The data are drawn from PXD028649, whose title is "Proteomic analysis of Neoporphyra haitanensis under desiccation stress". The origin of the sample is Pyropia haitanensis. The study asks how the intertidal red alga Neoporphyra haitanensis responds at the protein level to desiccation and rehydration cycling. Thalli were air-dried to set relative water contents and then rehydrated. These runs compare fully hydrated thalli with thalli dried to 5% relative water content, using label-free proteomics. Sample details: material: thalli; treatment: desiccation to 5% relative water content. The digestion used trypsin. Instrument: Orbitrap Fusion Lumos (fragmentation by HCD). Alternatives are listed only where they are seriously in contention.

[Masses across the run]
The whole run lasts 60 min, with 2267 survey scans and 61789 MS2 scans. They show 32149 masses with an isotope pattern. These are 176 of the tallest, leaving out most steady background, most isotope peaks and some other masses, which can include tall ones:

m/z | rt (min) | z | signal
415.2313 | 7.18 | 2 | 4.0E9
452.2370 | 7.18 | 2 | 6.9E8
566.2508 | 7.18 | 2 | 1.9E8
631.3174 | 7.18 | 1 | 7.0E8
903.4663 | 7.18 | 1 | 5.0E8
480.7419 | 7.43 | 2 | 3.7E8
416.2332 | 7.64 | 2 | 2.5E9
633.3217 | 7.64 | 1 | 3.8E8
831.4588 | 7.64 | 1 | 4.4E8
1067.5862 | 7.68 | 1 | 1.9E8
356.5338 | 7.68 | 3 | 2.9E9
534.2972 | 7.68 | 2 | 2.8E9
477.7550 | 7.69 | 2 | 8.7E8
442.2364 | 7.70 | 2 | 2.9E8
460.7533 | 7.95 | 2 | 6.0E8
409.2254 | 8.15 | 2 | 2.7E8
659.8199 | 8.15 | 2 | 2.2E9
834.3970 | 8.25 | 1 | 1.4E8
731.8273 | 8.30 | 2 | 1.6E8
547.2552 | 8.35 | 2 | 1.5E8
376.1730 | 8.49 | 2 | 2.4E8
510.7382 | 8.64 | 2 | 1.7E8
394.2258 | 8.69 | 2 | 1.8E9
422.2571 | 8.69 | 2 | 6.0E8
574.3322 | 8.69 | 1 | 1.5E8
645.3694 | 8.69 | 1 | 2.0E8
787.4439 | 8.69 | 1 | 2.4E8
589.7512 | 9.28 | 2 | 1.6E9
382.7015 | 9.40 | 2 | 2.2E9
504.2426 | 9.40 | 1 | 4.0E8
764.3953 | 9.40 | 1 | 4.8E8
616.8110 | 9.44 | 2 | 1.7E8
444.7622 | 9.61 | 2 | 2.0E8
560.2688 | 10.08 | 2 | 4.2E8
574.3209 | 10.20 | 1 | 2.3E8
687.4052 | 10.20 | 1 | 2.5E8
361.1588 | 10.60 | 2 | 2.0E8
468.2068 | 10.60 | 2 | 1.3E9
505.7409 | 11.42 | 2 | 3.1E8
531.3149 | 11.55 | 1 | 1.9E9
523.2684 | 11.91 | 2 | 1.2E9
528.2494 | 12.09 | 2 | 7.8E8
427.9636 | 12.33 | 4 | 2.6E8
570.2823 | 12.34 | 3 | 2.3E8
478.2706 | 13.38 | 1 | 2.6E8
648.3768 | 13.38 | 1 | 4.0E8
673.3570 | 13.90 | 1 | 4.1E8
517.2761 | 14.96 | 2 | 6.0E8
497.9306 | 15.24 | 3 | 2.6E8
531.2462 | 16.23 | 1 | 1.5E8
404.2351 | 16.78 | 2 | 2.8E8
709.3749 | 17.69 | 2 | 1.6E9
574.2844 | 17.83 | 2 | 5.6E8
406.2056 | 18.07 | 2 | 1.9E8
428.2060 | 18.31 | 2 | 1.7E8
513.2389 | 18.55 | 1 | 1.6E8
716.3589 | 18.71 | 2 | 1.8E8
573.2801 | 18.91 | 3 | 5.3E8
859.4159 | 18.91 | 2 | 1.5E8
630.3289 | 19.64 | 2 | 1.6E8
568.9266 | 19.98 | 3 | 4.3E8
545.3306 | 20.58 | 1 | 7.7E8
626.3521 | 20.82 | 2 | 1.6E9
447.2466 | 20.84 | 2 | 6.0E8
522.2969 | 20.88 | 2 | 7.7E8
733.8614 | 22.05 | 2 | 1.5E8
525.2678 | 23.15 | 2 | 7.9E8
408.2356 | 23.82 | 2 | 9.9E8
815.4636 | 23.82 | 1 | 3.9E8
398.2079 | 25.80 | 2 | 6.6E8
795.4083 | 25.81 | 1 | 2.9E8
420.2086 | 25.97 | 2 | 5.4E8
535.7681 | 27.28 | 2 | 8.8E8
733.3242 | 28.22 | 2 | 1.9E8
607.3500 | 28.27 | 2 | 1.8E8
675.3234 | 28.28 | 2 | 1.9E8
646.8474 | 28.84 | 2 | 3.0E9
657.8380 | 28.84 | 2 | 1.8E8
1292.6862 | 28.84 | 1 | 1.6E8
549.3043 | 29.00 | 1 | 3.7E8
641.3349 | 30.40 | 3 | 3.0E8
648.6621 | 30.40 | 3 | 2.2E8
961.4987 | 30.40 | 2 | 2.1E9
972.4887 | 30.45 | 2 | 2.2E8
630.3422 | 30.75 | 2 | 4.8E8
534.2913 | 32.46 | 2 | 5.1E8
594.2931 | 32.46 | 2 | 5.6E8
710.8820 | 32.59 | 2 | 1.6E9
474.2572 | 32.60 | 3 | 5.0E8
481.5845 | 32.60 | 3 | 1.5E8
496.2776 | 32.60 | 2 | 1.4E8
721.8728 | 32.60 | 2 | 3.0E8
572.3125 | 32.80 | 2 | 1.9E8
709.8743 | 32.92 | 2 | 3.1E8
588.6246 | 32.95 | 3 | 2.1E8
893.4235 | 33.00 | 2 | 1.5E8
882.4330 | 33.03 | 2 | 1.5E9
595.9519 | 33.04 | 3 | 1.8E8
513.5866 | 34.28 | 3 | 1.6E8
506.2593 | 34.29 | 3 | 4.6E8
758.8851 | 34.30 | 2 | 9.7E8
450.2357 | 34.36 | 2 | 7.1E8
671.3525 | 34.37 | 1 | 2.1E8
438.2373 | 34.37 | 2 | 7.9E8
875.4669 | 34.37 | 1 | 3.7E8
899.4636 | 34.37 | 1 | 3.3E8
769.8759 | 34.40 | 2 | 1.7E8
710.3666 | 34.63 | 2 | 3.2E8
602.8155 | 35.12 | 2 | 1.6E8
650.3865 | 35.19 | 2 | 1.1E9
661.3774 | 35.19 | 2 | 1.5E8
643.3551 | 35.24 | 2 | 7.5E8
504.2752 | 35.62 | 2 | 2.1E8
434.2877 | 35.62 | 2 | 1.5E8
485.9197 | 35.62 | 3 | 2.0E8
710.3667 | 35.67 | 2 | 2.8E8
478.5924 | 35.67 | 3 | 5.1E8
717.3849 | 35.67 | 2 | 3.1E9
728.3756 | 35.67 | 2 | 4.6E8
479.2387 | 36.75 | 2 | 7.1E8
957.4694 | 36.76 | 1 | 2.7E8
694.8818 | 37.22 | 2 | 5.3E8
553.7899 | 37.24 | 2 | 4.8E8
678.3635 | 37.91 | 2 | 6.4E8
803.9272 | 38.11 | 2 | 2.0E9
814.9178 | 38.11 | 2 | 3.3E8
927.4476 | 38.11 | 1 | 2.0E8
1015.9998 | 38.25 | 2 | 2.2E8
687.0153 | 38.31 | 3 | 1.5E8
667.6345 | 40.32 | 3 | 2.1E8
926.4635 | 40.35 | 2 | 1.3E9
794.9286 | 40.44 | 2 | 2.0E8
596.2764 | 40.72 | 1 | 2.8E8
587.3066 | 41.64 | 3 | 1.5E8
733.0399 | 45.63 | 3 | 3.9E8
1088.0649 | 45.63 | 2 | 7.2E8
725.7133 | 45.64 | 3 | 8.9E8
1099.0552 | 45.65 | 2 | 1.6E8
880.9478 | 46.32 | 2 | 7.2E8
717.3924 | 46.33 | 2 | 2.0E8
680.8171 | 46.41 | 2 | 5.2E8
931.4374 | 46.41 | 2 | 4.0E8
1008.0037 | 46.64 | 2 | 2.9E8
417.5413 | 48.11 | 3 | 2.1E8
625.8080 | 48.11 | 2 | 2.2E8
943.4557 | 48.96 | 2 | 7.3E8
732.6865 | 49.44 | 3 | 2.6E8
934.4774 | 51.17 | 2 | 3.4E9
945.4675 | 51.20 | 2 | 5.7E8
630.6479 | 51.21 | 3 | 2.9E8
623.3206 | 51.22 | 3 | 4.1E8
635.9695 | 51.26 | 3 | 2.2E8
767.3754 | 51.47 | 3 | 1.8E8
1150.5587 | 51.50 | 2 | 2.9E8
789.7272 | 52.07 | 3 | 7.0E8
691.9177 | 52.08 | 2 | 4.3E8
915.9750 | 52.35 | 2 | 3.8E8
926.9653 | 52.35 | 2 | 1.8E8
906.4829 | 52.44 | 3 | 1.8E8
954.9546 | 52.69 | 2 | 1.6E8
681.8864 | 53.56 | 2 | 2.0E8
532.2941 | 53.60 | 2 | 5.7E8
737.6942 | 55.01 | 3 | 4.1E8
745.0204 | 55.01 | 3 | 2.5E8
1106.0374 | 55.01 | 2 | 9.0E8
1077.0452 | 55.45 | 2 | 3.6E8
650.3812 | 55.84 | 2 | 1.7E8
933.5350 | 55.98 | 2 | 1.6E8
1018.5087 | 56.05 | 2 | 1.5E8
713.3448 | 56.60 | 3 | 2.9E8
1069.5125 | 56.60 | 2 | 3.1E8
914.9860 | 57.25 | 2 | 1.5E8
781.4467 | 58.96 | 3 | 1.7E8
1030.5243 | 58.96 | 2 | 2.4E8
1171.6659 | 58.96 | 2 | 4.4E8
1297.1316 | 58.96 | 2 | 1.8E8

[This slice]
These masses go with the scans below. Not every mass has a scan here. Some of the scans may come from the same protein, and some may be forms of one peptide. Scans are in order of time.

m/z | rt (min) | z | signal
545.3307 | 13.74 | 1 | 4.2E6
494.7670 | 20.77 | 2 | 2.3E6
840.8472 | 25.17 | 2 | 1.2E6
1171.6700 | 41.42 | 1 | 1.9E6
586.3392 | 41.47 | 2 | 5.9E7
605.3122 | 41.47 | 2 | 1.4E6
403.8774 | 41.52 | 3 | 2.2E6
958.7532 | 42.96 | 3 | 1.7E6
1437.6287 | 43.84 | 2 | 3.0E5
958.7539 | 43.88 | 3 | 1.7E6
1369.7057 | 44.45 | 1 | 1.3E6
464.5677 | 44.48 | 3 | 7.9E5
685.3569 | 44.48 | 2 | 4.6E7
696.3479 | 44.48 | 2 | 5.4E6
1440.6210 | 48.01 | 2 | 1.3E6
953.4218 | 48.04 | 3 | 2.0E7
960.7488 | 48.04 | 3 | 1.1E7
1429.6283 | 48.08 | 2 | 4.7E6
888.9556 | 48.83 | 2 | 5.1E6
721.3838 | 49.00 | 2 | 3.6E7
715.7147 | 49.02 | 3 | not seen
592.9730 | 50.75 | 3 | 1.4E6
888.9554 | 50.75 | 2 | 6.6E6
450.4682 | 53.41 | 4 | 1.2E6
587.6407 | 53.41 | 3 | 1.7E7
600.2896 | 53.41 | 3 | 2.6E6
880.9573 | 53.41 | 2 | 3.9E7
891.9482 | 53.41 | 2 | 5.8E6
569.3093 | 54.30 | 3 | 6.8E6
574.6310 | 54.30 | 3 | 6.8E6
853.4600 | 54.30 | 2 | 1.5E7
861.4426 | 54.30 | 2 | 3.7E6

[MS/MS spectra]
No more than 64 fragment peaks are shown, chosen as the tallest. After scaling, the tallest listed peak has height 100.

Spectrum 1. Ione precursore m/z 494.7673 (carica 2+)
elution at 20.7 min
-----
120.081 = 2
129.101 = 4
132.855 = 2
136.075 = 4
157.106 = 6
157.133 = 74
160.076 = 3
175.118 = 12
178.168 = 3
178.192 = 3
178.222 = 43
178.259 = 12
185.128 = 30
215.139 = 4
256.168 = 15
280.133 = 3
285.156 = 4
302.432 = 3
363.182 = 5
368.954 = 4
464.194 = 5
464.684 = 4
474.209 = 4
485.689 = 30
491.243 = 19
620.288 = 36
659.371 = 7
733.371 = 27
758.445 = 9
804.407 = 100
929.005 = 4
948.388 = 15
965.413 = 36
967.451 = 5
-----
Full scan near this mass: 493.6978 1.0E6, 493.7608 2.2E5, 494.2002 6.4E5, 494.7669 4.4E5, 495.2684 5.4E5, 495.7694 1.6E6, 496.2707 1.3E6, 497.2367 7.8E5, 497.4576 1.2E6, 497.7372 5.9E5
Labelled peaks: y1 (175.12), y3 (363.18), y4 (491.24), y5 (620.29), y6 (733.37), y7 (804.41), b2 (185.13), b3 (256.17), y4-NH3 (474.21), a2 (157.13)
Peptide: AIAIEQGMR (confidence 0.99)
Protein: Elongation factor Tu, chloroplastic (tufA, Q1XDK1, Pyropia yezoensis)

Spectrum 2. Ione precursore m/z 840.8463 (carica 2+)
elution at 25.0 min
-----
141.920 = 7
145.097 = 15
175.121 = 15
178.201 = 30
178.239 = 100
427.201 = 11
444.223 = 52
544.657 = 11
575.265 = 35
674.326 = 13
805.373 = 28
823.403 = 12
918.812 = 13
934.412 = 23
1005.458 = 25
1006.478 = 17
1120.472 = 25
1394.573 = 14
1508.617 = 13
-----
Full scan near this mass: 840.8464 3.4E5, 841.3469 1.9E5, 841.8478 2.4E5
Labelled peaks: y1 (175.12), y4 (444.22), y5 (575.27), y6 (674.33), y7 (805.37), y8 (934.41), y9 (1005.46), y10 (1120.47), y14 (1508.62), y4-NH3 (427.20), a2 (145.10)
Peptide: TADDGTDAEMVMPGDR (confidence 0.99)
Protein: Elongation factor Tu, chloroplastic (tufA, Q1XDK1, Pyropia yezoensis)

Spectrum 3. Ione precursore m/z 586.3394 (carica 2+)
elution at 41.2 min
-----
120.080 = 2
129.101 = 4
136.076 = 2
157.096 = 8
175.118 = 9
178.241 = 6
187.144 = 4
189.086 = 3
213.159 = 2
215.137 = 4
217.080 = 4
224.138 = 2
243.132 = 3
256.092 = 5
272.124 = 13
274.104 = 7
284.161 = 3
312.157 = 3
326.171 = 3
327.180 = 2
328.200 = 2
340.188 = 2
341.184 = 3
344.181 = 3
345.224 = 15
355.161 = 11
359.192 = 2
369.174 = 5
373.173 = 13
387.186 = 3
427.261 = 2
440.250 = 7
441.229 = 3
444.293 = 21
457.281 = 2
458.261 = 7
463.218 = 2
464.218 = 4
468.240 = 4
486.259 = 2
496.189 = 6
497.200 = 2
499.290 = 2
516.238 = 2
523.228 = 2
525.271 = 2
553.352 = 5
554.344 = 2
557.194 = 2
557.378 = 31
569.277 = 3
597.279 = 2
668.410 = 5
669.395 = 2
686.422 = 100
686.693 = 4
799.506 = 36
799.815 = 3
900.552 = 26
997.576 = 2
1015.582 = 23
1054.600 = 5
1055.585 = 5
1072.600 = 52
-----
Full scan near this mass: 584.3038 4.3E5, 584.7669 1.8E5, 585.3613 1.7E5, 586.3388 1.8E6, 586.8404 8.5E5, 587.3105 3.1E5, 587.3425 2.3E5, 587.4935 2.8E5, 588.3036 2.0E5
Labelled peaks: y1 (175.12), y3 (345.22), y4 (444.29), y5 (557.38), y6 (686.42), y7 (799.51), y8 (900.55), y9 (1015.58), y10 (1072.60), b2 (157.10), b3 (272.12), b4 (373.17), b5 (486.26), y3-NH3 (328.20), y4-NH3 (427.26), y6-H2O (668.41), y6-NH3 (669.40), y9-H2O (997.58), y9-H2O²⁺ (499.29), y10-H2O (1054.60), y10-NH3 (1055.59), b4-H2O (355.16), b5-H2O (468.24), b6-H2O (597.28), a2 (129.10), a5 (458.26), TI-CO internal (187.14), DT-CO internal (189.09), IV internal (213.16), TI internal (215.14), DT internal (217.08), IE internal (243.13), GDT-H2O internal (256.09), GDT internal (274.10), TIE-H2O internal (326.17), TIE internal (344.18), GDTI internal (387.19)
Peptide: VGDTIEIVGLR (confidence 0.99)
Protein: Elongation factor Tu, chloroplastic (tufA, Q1XDK1, Pyropia yezoensis)

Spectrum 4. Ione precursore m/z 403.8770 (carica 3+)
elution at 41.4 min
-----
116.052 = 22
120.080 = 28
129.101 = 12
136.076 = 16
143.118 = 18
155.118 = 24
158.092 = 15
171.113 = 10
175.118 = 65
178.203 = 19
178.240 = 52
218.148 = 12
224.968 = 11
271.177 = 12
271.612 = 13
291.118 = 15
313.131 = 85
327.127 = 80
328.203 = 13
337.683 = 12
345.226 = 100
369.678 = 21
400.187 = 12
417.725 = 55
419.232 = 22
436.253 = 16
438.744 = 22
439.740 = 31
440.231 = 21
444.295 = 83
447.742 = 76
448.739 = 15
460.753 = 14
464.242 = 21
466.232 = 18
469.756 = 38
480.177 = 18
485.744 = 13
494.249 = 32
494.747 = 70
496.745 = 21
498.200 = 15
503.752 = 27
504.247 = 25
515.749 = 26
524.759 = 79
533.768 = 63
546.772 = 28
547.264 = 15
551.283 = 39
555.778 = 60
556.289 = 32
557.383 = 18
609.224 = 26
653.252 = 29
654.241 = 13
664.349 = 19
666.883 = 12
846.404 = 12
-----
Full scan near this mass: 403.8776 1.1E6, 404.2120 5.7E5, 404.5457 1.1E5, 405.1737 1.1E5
Relative to scan 3, this peptide measures about 37.94 Da heavier. The peaks in common include scan 3's y1, y3, y4 and y5.
Labelled peaks: y1 (175.12), y3 (345.23), y4 (444.30), y5 (557.38), y7²⁺ (419.23), y8²⁺ (469.76), y10²⁺ (555.78), b6 (653.25), y1-NH3 (158.09), y2-NH3 (271.18), y3-NH3 (328.20), y8-H2O²⁺ (460.75), y10-H2O²⁺ (546.77), y10-NH3²⁺ (547.26), a2 (129.10)
Peptide: VGDTIEIVGLR + a calcium ion in place of two protons (+37.947 Da) (site open) (confidence 0.90)
Protein: Elongation factor Tu, chloroplastic (tufA, Q1XDK1, Pyropia yezoensis)

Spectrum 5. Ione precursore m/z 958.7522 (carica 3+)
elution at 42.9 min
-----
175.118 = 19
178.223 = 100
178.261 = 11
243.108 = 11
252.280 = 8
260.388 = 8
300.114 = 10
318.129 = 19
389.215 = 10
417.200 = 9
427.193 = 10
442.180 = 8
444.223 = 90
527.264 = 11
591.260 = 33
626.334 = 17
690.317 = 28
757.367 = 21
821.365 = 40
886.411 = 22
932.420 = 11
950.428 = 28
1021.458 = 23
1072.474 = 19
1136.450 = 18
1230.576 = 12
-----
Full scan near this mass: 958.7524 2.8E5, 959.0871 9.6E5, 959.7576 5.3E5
Labelled peaks: y1 (175.12), y4 (444.22), y5 (591.26), y6 (690.32), y7 (821.37), y9 (1021.46), y10 (1136.45), b3 (318.13), b4 (417.20), y4-NH3 (427.19), y7-CH4SO (757.37), y10-CH4SO (1072.47), b3-H2O (300.11), b9-NH3 (886.41), NQ internal (243.11)
Peptide: TTDVTGTINQFTADDGTDAEMVM(+15.99)PGDR (confidence 0.90)
Protein: Elongation factor Tu, chloroplastic (tufA, Q1XDK1, Pyropia yezoensis)

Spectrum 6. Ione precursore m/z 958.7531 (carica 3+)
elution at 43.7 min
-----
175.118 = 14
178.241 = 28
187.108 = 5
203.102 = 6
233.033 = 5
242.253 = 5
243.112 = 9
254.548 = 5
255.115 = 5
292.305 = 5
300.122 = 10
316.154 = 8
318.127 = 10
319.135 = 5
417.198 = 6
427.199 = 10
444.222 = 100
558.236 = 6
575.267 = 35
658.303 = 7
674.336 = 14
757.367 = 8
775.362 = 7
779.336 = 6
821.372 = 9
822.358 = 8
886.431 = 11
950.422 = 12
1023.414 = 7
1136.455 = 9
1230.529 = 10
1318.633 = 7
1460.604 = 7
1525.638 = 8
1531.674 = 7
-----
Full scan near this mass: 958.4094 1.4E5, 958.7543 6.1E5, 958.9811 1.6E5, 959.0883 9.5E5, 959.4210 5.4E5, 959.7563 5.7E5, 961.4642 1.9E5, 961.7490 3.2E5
The same precursor as scan 5. A modification may sit on another residue here, which would move the fragments between the two sites. Recurring here: that scan's b3, b4, y1, y4, y7 and y10.
Labelled peaks: y1 (175.12), y4 (444.22), y6 (674.34), y7 (821.37), y8 (950.42), y10 (1136.46), b2 (203.10), b3 (318.13), b4 (417.20), b6 (575.27), y4-NH3 (427.20), y5-NH3 (558.24), y7-CH4SO (757.37), y14-CH4SO (1460.60), b3-H2O (300.12), b7-H2O (658.30), b9-NH3 (886.43)
Peptide: TTDVTGTINQFTADDGTDAEM(+15.99)VMPGDR (confidence 0.90)
Protein: Elongation factor Tu, chloroplastic (tufA, Q1XDK1, Pyropia yezoensis)

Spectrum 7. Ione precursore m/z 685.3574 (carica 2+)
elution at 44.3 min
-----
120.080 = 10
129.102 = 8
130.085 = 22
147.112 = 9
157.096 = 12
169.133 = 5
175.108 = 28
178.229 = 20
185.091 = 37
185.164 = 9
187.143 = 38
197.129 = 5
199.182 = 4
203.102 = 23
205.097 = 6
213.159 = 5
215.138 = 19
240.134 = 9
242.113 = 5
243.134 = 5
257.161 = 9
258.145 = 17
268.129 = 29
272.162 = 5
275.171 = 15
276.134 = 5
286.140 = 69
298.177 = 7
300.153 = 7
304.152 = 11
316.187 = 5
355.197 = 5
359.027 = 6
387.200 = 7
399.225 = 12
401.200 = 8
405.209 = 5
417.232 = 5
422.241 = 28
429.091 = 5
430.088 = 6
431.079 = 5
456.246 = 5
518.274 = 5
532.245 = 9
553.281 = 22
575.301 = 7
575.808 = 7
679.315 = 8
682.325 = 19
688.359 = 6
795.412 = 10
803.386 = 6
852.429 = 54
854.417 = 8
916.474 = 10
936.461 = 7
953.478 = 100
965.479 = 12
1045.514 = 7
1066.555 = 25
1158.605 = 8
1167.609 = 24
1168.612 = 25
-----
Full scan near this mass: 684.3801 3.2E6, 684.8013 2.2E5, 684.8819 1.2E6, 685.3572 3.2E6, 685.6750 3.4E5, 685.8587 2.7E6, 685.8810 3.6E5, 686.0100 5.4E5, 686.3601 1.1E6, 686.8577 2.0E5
Labelled peaks: y1 (147.11), y2 (275.17), y3 (422.24), y4 (553.28), y5 (682.33), y6 (795.41), y7 (852.43), y8 (953.48), y9 (1066.56), y10 (1167.61), b2 (203.10), b3 (304.15), b4 (417.23), b5 (518.27), b6 (575.30), y1-H2O (129.10), y1-NH3 (130.09), y2-H2O (257.16), y2-NH3 (258.15), y3-NH3 (405.21), y8-NH3 (936.46), b2-H2O (185.09), b3-H2O (286.14), b4-H2O (399.23), a2 (175.11), TI-CO internal (187.14), TI-H2O internal (197.13), TI internal (215.14), LE internal (243.13), ITG internal (272.16), FQ internal (276.13), TTI-H2O internal (298.18), GLE internal (300.15), TTI internal (316.19), imm. F (120.08), y10+i (1168.61)
Peptide: TTTITGLEMFQK (confidence 0.99)
Protein: Elongation factor Tu, chloroplastic (tufA, Q1XDK1, Pyropia yezoensis)

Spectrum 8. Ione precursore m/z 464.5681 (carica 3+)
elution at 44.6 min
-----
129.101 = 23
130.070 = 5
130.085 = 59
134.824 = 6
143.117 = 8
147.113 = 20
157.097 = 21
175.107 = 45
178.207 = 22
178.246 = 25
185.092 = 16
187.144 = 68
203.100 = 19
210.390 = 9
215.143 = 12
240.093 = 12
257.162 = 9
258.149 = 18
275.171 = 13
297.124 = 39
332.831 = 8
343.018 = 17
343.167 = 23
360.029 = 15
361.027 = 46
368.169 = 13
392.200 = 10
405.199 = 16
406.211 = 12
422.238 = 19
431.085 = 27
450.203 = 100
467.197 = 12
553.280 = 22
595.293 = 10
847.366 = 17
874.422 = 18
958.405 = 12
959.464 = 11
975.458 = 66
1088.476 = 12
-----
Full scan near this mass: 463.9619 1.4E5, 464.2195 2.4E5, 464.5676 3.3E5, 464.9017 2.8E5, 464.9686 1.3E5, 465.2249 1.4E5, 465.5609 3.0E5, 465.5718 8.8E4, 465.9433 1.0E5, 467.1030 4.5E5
Compared with scan 7, the neutral mass is about 21.98 Da heavier. Recurring here: scan 7's b2, y1, y2, y3 and y4. Shifted by that mass: that scan's y8 to 975.46.
Labelled peaks: y1 (147.11), y2 (275.17), y3 (422.24), y4 (553.28), y8 (975.46), y10²⁺ (595.29), b2 (203.10), y1-H2O (129.10), y1-NH3 (130.09), y2-H2O (257.16), y2-NH3 (258.15), b2-H2O (185.09), a2 (175.11)
Peptide: TTTITGLEMFQK and a sodium ion in place of a proton (+21.982 Da), position not fixed by the fragments (confidence 0.90)
Protein: Elongation factor Tu, chloroplastic (tufA, Q1XDK1, Pyropia yezoensis)

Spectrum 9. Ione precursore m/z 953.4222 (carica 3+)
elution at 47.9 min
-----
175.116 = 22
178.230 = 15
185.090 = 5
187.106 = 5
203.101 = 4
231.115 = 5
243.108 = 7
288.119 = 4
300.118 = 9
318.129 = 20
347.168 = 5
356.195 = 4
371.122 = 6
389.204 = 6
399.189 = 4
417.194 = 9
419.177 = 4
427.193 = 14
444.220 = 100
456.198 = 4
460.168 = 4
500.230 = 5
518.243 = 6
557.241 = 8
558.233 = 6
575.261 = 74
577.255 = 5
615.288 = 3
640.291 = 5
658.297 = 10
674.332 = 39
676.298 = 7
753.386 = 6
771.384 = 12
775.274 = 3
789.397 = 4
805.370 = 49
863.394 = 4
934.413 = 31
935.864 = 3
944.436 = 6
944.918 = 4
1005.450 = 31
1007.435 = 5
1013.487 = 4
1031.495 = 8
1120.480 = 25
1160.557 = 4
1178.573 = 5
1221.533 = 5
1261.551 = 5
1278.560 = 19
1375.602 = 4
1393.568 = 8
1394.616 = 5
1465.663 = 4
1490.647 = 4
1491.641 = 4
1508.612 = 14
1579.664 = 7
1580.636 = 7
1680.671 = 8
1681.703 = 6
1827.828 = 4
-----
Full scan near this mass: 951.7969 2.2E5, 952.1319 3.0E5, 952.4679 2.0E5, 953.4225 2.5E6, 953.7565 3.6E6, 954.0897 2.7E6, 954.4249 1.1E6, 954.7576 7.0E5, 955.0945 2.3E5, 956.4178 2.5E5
Relative to scan 5, this peptide measures about 15.99 Da lighter. Shared peaks include that scan's b3, b4, y1 and y4. Shifted by that mass: that scan's y6 to 674.33, y7 to 805.37, y9 to 1005.45, y10 to 1120.48.
Labelled peaks: y1 (175.12), y3 (347.17), y4 (444.22), y6 (674.33), y7 (805.37), y8 (934.41), y9 (1005.45), y10 (1120.48), y11 (1221.53), y12 (1278.56), y13 (1393.57), y14 (1508.61), y15 (1579.66), y16 (1680.67), b2 (203.10), b3 (318.13), b4 (417.19), b5 (518.24), b6 (575.26), b8 (789.40), b10 (1031.50), b11 (1178.57), b14 (1465.66), y4-NH3 (427.19), y5-H2O (557.24), y5-NH3 (558.23), b2-H2O (185.09), b3-H2O (300.12), b4-H2O (399.19), b5-H2O (500.23), b7-H2O (658.30), b8-H2O (771.38), b10-H2O (1013.49), b11-H2O (1160.56), a4 (389.20), MV internal (231.12), NQ internal (243.11), TAD internal (288.12), INQ internal (356.20)
Peptide: TTDVTGTINQFTADDGTDAEMVMPGDR (confidence 0.99)
Protein: Elongation factor Tu, chloroplastic (tufA, Q1XDK1, Pyropia yezoensis)

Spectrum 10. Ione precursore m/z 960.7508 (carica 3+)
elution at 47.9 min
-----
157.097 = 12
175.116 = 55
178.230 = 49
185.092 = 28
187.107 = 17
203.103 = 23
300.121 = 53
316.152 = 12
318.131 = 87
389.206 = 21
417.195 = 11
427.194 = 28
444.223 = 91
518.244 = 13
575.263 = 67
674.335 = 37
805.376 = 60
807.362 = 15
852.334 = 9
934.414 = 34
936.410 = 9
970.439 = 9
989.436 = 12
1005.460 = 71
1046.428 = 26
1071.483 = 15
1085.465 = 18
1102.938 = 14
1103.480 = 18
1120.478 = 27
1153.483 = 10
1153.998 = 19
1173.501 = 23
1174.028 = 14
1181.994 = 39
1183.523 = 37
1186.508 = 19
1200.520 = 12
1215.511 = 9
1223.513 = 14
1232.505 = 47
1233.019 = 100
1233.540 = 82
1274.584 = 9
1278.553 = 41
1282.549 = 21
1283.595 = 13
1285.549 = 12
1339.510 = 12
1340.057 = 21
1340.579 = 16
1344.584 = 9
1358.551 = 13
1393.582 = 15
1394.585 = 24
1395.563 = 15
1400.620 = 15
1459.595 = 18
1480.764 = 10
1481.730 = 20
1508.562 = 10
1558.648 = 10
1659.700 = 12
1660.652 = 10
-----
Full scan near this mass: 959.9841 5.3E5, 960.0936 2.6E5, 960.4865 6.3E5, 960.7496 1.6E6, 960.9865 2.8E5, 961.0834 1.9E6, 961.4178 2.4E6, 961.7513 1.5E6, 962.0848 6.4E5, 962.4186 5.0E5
Relative to scan 9, the neutral mass is about 21.99 Da heavier. Recurring here: scan 9's y4, y6, y7, y8, y9, y10, y12 and y13.
Labelled peaks: y1 (175.12), y4 (444.22), y6 (674.34), y7 (805.38), y8 (934.41), y9 (1005.46), y10 (1120.48), y12 (1278.55), y13 (1393.58), y19²⁺ (1046.43), y21²⁺ (1153.48), y22²⁺ (1181.99), y23²⁺ (1232.51), b2 (203.10), b3 (318.13), b4 (417.20), b5 (518.24), b6 (575.26), b16 (1659.70), y4-NH3 (427.19), y22-NH3²⁺ (1173.50), y23-H2O²⁺ (1223.51), b2-H2O (185.09), b3-H2O (300.12), a4 (389.21), TDV internal (316.15), y13+i (1394.59)
Peptide: TTDVTGTINQFTADDGTDAEMVMPGDR with a sodium ion in place of a proton (+21.982 Da) (unlocalised) (confidence 0.90)
Protein: Elongation factor Tu, chloroplastic (tufA, Q1XDK1, Pyropia yezoensis)

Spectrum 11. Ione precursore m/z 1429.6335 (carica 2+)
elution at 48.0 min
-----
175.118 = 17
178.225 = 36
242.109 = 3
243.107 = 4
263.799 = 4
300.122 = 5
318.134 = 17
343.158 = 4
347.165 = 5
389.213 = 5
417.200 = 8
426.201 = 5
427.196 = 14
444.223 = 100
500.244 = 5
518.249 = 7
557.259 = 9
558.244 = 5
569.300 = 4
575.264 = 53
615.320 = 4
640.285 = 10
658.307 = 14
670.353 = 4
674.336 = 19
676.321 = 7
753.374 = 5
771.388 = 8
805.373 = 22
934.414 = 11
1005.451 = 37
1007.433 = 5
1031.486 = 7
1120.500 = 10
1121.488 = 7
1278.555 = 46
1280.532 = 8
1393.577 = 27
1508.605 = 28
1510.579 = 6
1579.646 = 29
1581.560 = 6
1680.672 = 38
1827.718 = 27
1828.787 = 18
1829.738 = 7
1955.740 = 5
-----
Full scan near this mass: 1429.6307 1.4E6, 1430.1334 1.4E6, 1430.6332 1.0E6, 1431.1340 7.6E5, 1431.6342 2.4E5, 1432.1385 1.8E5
The same neutral mass as scan 9, at another charge and at about the same time. The peaks in common include scan 9's y7, y8, y9, y12, y13, y14, y15 and y16.
Labelled peaks: y1 (175.12), y3 (347.17), y4 (444.22), y6 (674.34), y7 (805.37), y8 (934.41), y9 (1005.45), y12 (1278.56), y13 (1393.58), y14 (1508.61), y15 (1579.65), y16 (1680.67), y17 (1827.72), b3 (318.13), b4 (417.20), b5 (518.25), b6 (575.26), b7 (676.32), b10 (1031.49), y4-NH3 (427.20), y5-NH3 (558.24), b3-H2O (300.12), b5-H2O (500.24), b6-H2O (557.26), b7-H2O (658.31), b8-H2O (771.39)
Peptide: TTDVTGTINQFTADDGTDAEMVMPGDR (confidence 0.99)
Protein: Elongation factor Tu, chloroplastic (tufA, Q1XDK1, Pyropia yezoensis)

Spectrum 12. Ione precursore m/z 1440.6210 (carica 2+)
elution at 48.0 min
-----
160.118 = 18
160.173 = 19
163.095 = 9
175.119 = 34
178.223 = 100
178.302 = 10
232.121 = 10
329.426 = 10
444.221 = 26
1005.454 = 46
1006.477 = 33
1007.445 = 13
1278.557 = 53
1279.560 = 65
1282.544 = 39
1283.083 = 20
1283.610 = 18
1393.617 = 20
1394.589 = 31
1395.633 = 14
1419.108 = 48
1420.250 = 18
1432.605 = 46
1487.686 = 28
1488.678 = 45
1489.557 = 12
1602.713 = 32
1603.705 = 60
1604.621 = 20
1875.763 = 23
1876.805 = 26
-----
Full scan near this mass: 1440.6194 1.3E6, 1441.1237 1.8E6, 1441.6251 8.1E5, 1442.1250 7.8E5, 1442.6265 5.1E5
Labelled peaks: y1 (175.12), y4 (444.22), y9 (1005.45), y12 (1278.56), b14 (1487.69), b15 (1602.71), b18 (1875.76), b12-H2O (1283.61), y12+i (1279.56), b14+i (1488.68), b15+i (1603.71)
Peptide: TTDVTGTINQFTADDGTDAEMVMPGDR with a sodium ion in place of a proton (+21.982 Da); the site is not settled (confidence 0.40)
Protein: Elongation factor Tu, chloroplastic (tufA, Q1XDK1, Pyropia yezoensis), if the peptide is right

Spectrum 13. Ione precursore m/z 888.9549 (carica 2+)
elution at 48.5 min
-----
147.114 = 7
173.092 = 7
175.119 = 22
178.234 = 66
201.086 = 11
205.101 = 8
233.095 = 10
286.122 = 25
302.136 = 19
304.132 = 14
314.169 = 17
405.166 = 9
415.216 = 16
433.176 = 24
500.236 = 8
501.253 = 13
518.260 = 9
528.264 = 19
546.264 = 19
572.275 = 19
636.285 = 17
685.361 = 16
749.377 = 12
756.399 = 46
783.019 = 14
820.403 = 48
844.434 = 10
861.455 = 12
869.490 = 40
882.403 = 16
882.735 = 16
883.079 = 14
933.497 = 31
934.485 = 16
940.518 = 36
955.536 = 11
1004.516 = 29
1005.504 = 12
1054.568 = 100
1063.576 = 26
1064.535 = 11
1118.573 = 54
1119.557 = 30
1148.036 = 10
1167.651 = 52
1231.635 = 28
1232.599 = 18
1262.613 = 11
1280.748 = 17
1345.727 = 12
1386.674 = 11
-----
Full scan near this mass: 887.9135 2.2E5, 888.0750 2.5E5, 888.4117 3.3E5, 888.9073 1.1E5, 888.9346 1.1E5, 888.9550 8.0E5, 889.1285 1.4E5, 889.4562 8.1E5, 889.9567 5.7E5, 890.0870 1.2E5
Labelled peaks: y1 (175.12), y5 (636.29), y7 (820.40), y8 (933.50), y9 (1004.52), y10 (1118.57), y11 (1231.64), b2 (233.10), b3 (304.13), b4 (433.18), b5 (546.26), b8 (844.43), y7-CH4SO (756.40), y8-CH4SO (869.49), y10-CH4SO (1054.57), y11-CH4SO (1167.65), b3-H2O (286.12), a2 (205.10), TAE internal (302.14)
Peptide: MTAELINAIAIEQGM(+15.99)R (confidence 0.99)
Protein: Elongation factor Tu, chloroplastic (tufA, Q1XDK1, Pyropia yezoensis)

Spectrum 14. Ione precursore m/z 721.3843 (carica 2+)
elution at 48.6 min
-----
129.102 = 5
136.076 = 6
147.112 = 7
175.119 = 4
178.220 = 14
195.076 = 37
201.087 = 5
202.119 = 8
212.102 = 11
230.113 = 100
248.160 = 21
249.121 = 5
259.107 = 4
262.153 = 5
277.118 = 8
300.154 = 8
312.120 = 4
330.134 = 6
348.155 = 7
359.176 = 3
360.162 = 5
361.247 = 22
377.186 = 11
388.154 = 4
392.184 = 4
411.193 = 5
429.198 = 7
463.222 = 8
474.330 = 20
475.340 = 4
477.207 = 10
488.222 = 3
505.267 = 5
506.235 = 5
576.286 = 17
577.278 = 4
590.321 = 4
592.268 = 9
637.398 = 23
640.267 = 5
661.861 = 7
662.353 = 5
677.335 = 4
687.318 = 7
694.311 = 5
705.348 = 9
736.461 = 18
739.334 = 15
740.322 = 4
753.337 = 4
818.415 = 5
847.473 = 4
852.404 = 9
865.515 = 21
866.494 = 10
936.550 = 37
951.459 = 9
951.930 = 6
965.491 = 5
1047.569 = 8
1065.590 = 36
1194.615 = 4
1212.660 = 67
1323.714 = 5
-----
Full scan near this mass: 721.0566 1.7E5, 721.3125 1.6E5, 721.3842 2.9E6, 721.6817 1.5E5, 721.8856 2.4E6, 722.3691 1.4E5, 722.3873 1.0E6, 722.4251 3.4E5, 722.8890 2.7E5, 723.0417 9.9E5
Labelled peaks: y1 (147.11), y2 (248.16), y3 (361.25), y4 (474.33), y5 (637.40), y6 (736.46), y7 (865.52), y8 (936.55), y9 (1065.59), y10 (1212.66), b2 (230.11), b3 (377.19), b4 (506.24), b10 (1194.62), y1-H2O (129.10), y9-H2O (1047.57), y11-NH3 (1323.71), y11-H2O²⁺ (661.86), y11-NH3²⁺ (662.35), b2-H2O (212.10), b3-H2O (359.18), b3-NH3 (360.16), b4-H2O (488.22), a2 (202.12), EA internal (201.09), FE internal (277.12), EAE-H2O internal (312.12), EAE internal (330.13), FEA internal (348.16), EVY internal (392.18), EAEV internal (429.20), AEVY internal (463.22), EVYI internal (505.27), imm. Y (136.08)
Peptide: TQFEAEVYILTK (confidence 0.99)
Protein: Elongation factor Tu, chloroplastic (tufA, Q1XDK1, Pyropia yezoensis)

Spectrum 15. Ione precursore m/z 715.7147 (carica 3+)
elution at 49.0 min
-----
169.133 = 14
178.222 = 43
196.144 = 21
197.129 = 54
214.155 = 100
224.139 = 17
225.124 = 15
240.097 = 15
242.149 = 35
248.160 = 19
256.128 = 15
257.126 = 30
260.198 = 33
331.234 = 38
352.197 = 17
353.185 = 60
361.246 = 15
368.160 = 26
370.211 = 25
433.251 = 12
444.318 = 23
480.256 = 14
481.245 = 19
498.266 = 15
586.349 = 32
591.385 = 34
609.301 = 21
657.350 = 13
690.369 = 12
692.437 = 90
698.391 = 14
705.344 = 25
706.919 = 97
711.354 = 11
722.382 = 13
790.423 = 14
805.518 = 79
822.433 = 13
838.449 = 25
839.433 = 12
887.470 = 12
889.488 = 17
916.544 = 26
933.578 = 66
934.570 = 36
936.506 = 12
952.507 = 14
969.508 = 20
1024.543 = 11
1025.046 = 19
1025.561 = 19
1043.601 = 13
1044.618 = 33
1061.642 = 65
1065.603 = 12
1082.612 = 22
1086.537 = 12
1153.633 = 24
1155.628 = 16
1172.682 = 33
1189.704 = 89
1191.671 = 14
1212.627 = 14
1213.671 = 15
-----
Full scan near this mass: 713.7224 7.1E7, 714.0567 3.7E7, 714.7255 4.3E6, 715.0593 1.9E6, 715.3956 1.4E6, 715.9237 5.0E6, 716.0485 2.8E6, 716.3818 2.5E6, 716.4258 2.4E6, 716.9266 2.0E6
Labelled peaks: y2 (248.16), y3 (361.25), y7²⁺ (433.25), y9 (1065.60), y10 (1212.63), y14²⁺ (838.45), y18²⁺ (1024.54), b3 (256.13), b13²⁺ (705.34), y16-H2O²⁺ (936.51), y18²⁺+i (1025.05)
Peptide: PGTITPHTQFEAEVYILTK (confidence 0.50)
Protein: Elongation factor Tu, chloroplastic (tufA, Q1XDK1, Pyropia yezoensis), if the peptide is right

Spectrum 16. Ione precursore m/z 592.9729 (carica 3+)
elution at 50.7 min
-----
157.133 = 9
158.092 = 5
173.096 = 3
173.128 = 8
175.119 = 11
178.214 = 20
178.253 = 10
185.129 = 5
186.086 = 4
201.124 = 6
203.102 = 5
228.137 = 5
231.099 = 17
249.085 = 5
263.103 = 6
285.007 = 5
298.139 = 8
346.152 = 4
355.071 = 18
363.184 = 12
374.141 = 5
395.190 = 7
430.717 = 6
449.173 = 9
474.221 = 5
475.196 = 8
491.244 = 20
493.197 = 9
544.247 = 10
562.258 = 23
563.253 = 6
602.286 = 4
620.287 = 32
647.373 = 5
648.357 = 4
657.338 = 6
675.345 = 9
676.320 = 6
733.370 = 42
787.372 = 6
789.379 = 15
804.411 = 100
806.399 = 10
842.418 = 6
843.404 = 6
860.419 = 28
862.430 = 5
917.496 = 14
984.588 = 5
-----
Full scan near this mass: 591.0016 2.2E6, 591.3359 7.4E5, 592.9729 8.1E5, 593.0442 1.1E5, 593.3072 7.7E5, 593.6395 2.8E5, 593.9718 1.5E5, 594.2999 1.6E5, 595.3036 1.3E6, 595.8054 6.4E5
Against scan 1, this peptide measures about 788.38 Da heavier. The peaks in common include that scan's y1, y3, y4, y5, y6 and y7.
Labelled peaks: y1 (175.12), y3 (363.18), y4 (491.24), y5 (620.29), y6 (733.37), y7 (804.41), y8 (917.50), b4 (449.17), b5 (562.26), b6 (675.35), b7 (789.38), b8 (860.42), y1-NH3 (158.09), y3-NH3 (346.15), y4-NH3 (474.22), y7-NH3 (787.37), b5-H2O (544.25), b6-H2O (657.34), b8-H2O (842.42), b8-NH3 (843.40), AI-CO internal (157.13), AI internal (185.13), IN internal (228.14)
Peptide: M(+15.99)TAELINAIAIEQGMR (confidence 0.99)
Protein: Elongation factor Tu, chloroplastic (tufA, Q1XDK1, Pyropia yezoensis)

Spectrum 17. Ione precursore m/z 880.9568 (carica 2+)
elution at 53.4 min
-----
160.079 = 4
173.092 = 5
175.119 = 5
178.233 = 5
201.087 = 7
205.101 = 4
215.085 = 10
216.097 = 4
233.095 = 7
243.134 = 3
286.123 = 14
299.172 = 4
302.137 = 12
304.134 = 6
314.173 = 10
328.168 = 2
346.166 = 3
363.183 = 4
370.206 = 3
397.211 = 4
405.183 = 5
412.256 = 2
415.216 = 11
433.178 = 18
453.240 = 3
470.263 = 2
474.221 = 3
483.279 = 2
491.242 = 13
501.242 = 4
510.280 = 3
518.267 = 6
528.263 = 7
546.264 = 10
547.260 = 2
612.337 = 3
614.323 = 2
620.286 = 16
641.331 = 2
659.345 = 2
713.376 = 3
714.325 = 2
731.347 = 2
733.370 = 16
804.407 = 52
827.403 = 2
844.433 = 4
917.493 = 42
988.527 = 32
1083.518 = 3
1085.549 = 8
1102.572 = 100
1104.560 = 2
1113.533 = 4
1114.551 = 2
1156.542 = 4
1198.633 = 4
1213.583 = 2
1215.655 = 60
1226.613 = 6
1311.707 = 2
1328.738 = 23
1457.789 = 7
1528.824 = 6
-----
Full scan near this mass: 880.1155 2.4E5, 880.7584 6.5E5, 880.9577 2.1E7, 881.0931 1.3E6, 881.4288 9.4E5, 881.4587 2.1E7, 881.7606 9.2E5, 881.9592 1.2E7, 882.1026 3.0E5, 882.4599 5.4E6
Relative to scan 13, this peptide measures about 16.00 Da lighter. Recurring here: scan 13's b2, b3, b4, b5, b8 and y1. Shifted by that mass: scan 13's y5 to 620.29, y7 to 804.41, y8 to 917.49, y9 to 988.53, y10 to 1102.57.
Labelled peaks: y1 (175.12), y3 (363.18), y4 (491.24), y5 (620.29), y6 (733.37), y7 (804.41), y8 (917.49), y9 (988.53), y10 (1102.57), y11 (1215.66), y12 (1328.74), y13 (1457.79), y14 (1528.82), b2 (233.10), b3 (304.13), b4 (433.18), b5 (546.26), b6 (659.35), b8 (844.43), y10-NH3 (1085.55), y11-NH3 (1198.63), y12-NH3 (1311.71), b2-H2O (215.09), b3-H2O (286.12), b6-H2O (641.33), b8-NH3 (827.40), a2 (205.10), a4 (405.18), a5 (518.27), TA internal (173.09), AE internal (201.09), EL internal (243.13), INA internal (299.17), TAE internal (302.14), AEL internal (314.17), LINA internal (412.26), ELIN internal (470.26)
Peptide: MTAELINAIAIEQGMR (confidence 0.99)
Protein: Elongation factor Tu, chloroplastic (tufA, Q1XDK1, Pyropia yezoensis)

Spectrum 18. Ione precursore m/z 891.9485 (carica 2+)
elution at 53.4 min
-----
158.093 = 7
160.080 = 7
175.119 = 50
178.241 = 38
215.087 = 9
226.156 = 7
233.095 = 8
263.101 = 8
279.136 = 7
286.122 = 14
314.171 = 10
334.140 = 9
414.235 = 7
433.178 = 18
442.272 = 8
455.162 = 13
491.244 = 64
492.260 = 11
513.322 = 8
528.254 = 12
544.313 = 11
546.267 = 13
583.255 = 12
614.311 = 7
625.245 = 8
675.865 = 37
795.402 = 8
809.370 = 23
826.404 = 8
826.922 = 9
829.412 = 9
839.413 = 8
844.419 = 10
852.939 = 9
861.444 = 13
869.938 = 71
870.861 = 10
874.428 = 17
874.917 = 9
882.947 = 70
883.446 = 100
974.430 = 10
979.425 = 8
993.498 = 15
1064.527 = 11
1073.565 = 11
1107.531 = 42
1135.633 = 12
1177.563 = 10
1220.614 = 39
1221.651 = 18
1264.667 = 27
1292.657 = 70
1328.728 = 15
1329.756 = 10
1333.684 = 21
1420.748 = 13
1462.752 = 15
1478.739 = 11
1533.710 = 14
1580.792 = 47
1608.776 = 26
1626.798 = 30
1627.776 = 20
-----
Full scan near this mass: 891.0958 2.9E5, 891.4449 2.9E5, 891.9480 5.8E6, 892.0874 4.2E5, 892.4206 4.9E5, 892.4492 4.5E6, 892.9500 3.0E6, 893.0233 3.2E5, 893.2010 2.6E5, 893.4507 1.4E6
Labelled peaks: no ion series assigned
Peptide: no confident match

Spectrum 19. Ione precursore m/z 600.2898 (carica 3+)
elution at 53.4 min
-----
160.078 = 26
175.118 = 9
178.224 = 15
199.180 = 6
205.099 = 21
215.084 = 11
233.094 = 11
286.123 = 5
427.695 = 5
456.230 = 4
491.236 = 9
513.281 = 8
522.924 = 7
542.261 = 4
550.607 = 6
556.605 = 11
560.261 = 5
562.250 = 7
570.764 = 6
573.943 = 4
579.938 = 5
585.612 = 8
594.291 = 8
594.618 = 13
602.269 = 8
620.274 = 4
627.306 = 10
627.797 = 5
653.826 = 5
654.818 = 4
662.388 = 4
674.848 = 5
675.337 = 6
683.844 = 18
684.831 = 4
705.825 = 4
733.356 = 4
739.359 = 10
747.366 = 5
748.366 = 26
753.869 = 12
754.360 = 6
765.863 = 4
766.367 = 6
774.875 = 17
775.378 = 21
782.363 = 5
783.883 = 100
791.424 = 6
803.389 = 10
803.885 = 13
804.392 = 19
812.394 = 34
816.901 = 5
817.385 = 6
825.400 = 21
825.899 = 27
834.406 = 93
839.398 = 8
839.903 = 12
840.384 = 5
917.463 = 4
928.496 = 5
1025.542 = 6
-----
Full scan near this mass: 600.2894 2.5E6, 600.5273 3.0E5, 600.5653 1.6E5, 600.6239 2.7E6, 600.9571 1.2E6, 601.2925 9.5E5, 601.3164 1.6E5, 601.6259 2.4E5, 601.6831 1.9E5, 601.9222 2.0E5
Labelled peaks: no ion series assigned
Peptide: no confident match

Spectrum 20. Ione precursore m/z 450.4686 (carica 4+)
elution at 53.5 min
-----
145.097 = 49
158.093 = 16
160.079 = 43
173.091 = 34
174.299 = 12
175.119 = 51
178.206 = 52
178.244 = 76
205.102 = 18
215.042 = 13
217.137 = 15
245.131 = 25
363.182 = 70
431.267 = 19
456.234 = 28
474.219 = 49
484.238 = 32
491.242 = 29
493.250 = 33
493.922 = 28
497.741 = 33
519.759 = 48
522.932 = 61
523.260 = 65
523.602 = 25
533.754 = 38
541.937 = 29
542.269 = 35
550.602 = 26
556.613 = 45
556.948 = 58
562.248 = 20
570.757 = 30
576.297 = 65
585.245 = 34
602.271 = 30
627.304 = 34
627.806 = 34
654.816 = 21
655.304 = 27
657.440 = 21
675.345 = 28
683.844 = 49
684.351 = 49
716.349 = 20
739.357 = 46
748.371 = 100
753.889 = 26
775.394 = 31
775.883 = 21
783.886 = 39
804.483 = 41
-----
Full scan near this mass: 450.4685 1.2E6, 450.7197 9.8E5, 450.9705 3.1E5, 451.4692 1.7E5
Against scan 17, this peptide measures about 37.95 Da heavier. The peaks in common include scan 17's y1, y3 and y4.
Labelled peaks: y1 (175.12), y3 (363.18), y4 (491.24), y10²⁺ (570.76), y11²⁺ (627.30), y12²⁺ (683.84), y13²⁺ (748.37), y14²⁺ (783.89), y1-NH3 (158.09), y4-NH3 (474.22), y10-NH3²⁺ (562.25), y13-H2O²⁺ (739.36), a2 (205.10), y11²⁺+i (627.81), y12²⁺+i (684.35)
Peptide: MTAELINAIAIEQGMR, carrying a calcium ion in place of two protons (+37.947 Da) at an undetermined site (confidence 0.90)
Protein: Elongation factor Tu, chloroplastic (tufA, Q1XDK1, Pyropia yezoensis)

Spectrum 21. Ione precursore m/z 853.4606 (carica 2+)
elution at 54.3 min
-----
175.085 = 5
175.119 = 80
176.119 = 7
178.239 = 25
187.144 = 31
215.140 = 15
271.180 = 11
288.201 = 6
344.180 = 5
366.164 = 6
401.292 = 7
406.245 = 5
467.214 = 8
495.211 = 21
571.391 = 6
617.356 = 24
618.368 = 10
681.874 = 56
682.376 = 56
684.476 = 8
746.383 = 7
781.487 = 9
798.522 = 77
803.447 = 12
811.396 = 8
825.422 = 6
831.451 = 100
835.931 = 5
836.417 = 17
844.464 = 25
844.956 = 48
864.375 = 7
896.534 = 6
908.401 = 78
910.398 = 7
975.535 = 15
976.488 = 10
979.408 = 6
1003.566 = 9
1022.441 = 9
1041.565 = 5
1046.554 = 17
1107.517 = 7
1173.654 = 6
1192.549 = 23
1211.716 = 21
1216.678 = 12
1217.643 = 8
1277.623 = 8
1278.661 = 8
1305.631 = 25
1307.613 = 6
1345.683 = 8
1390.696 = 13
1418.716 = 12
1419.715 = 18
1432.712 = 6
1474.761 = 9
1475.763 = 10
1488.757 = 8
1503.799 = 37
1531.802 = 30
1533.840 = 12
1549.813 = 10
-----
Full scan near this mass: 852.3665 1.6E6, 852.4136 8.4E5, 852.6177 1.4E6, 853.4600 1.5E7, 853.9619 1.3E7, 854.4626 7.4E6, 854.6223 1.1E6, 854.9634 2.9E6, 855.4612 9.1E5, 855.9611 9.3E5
Labelled peaks: y1 (175.12), y2 (288.20), y3 (401.29), y5 (571.39), y6 (684.48), y7 (798.52), y12 (1211.72), b2 (215.14), b3 (366.16), b4 (495.21), b9 (908.40), b10 (1022.44), b12 (1192.55), b13 (1305.63), b14 (1418.72), b15 (1531.80), y2-NH3 (271.18), y7-NH3 (781.49), y14-NH3 (1474.76), a2 (187.14), a4 (467.21), a15 (1503.80), b14+i (1419.72), y14-NH3+i (1475.76)
Peptide: TLEEGLAGDNIGILLR + a sodium ion in place of a proton (+21.982 Da) (site open) (confidence 0.90)
Protein: Elongation factor Tu, chloroplastic (tufA, Q1XDK1, Pyropia yezoensis)

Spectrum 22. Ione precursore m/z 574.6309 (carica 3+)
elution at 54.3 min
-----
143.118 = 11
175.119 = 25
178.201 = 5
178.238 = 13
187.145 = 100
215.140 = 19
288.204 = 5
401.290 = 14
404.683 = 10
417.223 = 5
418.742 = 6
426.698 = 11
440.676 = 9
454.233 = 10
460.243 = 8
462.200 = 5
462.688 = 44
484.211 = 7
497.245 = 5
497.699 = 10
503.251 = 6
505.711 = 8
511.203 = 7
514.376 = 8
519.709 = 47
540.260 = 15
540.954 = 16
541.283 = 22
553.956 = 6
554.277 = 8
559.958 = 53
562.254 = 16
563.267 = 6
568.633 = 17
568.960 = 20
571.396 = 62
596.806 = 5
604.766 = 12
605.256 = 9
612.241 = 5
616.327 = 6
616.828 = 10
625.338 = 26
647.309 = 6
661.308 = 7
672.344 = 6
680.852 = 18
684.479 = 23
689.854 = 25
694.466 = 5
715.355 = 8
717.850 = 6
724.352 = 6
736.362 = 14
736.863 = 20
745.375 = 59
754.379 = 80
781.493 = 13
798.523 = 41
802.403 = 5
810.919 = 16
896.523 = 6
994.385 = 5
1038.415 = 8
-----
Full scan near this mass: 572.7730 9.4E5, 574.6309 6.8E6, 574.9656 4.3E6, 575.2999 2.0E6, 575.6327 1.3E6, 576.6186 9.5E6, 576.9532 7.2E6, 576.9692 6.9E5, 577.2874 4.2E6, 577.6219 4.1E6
Compared with scan 21, this peptide measures about 15.96 Da heavier. Recurring here: that scan's b2, y1, y2, y3, y5, y6 and y7. Moved by the same mass: scan 21's b10 to 1038.42.
Labelled peaks: y1 (175.12), y2 (288.20), y3 (401.29), y4 (514.38), y5 (571.40), y6 (684.48), y7 (798.52), y12²⁺ (625.34), y13²⁺ (689.85), y13³⁺ (460.24), y14²⁺ (754.38), y14³⁺ (503.25), y15²⁺ (810.92), y15³⁺ (540.95), b2 (215.14), b10 (1038.42), y7-NH3 (781.49), y12-H2O²⁺ (616.33), y12-NH3²⁺ (616.83), y13-H2O²⁺ (680.85), y14-H2O²⁺ (745.38), y15-NH3²⁺ (802.40), a2 (187.15), p-H2O³⁺ (568.63), p-NH3³⁺ (568.96), y15³⁺+i (541.28)
Peptide: TLEEGLAGDNIGILLR and a calcium ion in place of two protons (+37.947 Da), position not fixed by the fragments (confidence 0.90)
Protein: Elongation factor Tu, chloroplastic (tufA, Q1XDK1, Pyropia yezoensis)

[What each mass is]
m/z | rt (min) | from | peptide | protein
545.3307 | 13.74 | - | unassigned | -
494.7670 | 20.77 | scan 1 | AIAIEQGMR | tufA
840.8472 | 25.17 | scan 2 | TADDGTDAEMVMPGDR | tufA
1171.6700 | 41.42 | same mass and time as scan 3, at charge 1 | VGDTIEIVGLR | tufA
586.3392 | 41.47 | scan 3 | VGDTIEIVGLR | tufA
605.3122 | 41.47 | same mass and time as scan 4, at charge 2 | VGDTIEIVGLR and a calcium ion in place of two protons (+37.947 Da), position not fixed by the fragments | tufA
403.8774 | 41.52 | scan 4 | VGDTIEIVGLR and a calcium ion in place of two protons (+37.947 Da), position not fixed by the fragments | tufA
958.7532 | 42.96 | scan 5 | TTDVTGTINQFTADDGTDAEMVM(+15.99)PGDR | tufA
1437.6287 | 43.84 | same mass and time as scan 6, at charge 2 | TTDVTGTINQFTADDGTDAEM(+15.99)VMPGDR | tufA
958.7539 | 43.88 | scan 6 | TTDVTGTINQFTADDGTDAEM(+15.99)VMPGDR | tufA
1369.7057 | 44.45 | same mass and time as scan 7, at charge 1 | TTTITGLEMFQK | tufA
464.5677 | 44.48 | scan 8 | TTTITGLEMFQK, carrying a sodium ion in place of a proton (+21.982 Da) at an undetermined site | tufA
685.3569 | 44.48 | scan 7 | TTTITGLEMFQK | tufA
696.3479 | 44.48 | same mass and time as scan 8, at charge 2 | TTTITGLEMFQK with a sodium ion in place of a proton (+21.982 Da); the site is not settled | tufA
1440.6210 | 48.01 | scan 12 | TTDVTGTINQFTADDGTDAEMVMPGDR plus a sodium ion in place of a proton (+21.982 Da), site not determined (only a guess) | tufA, if the peptide is right
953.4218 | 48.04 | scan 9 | TTDVTGTINQFTADDGTDAEMVMPGDR | tufA
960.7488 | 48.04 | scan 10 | TTDVTGTINQFTADDGTDAEMVMPGDR + a sodium ion in place of a proton (+21.982 Da) (site open) | tufA
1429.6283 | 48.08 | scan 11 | TTDVTGTINQFTADDGTDAEMVMPGDR | tufA
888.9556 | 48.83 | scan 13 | MTAELINAIAIEQGM(+15.99)R | tufA
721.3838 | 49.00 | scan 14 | TQFEAEVYILTK | tufA
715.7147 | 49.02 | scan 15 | PGTITPHTQFEAEVYILTK (only a guess) | tufA, if the peptide is right
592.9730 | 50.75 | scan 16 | M(+15.99)TAELINAIAIEQGMR | tufA
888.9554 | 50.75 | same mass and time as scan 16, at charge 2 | M(+15.99)TAELINAIAIEQGMR | tufA
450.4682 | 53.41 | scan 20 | MTAELINAIAIEQGMR, carrying a calcium ion in place of two protons (+37.947 Da) at an undetermined site | tufA
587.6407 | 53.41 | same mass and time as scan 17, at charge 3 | MTAELINAIAIEQGMR | tufA
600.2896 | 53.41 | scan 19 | unassigned | -
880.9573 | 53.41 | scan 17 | MTAELINAIAIEQGMR | tufA
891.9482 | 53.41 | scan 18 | unassigned | -
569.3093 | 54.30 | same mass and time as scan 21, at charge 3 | TLEEGLAGDNIGILLR plus a sodium ion in place of a proton (+21.982 Da), site not determined | tufA
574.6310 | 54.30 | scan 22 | TLEEGLAGDNIGILLR, carrying a calcium ion in place of two protons (+37.947 Da) at an undetermined site | tufA
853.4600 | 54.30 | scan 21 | TLEEGLAGDNIGILLR with a sodium ion in place of a proton (+21.982 Da) (unlocalised) | tufA
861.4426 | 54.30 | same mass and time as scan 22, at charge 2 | TLEEGLAGDNIGILLR, carrying a calcium ion in place of two protons (+37.947 Da) at an undetermined site | tufA

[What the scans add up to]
- Scans 1, 2, 3, 4, 5, 6, 7, 8, 9, 10, 11, 13, 14, 16, 17, 20, 21 and 22: 8 peptides of Elongation factor Tu, chloroplastic (tufA, Q1XDK1, Pyropia yezoensis). These scans cover residues 249-259, 263-290, 313-324, 345-371 and 374-389 of its 409 residues. Scans 12 and 15 may belong here too.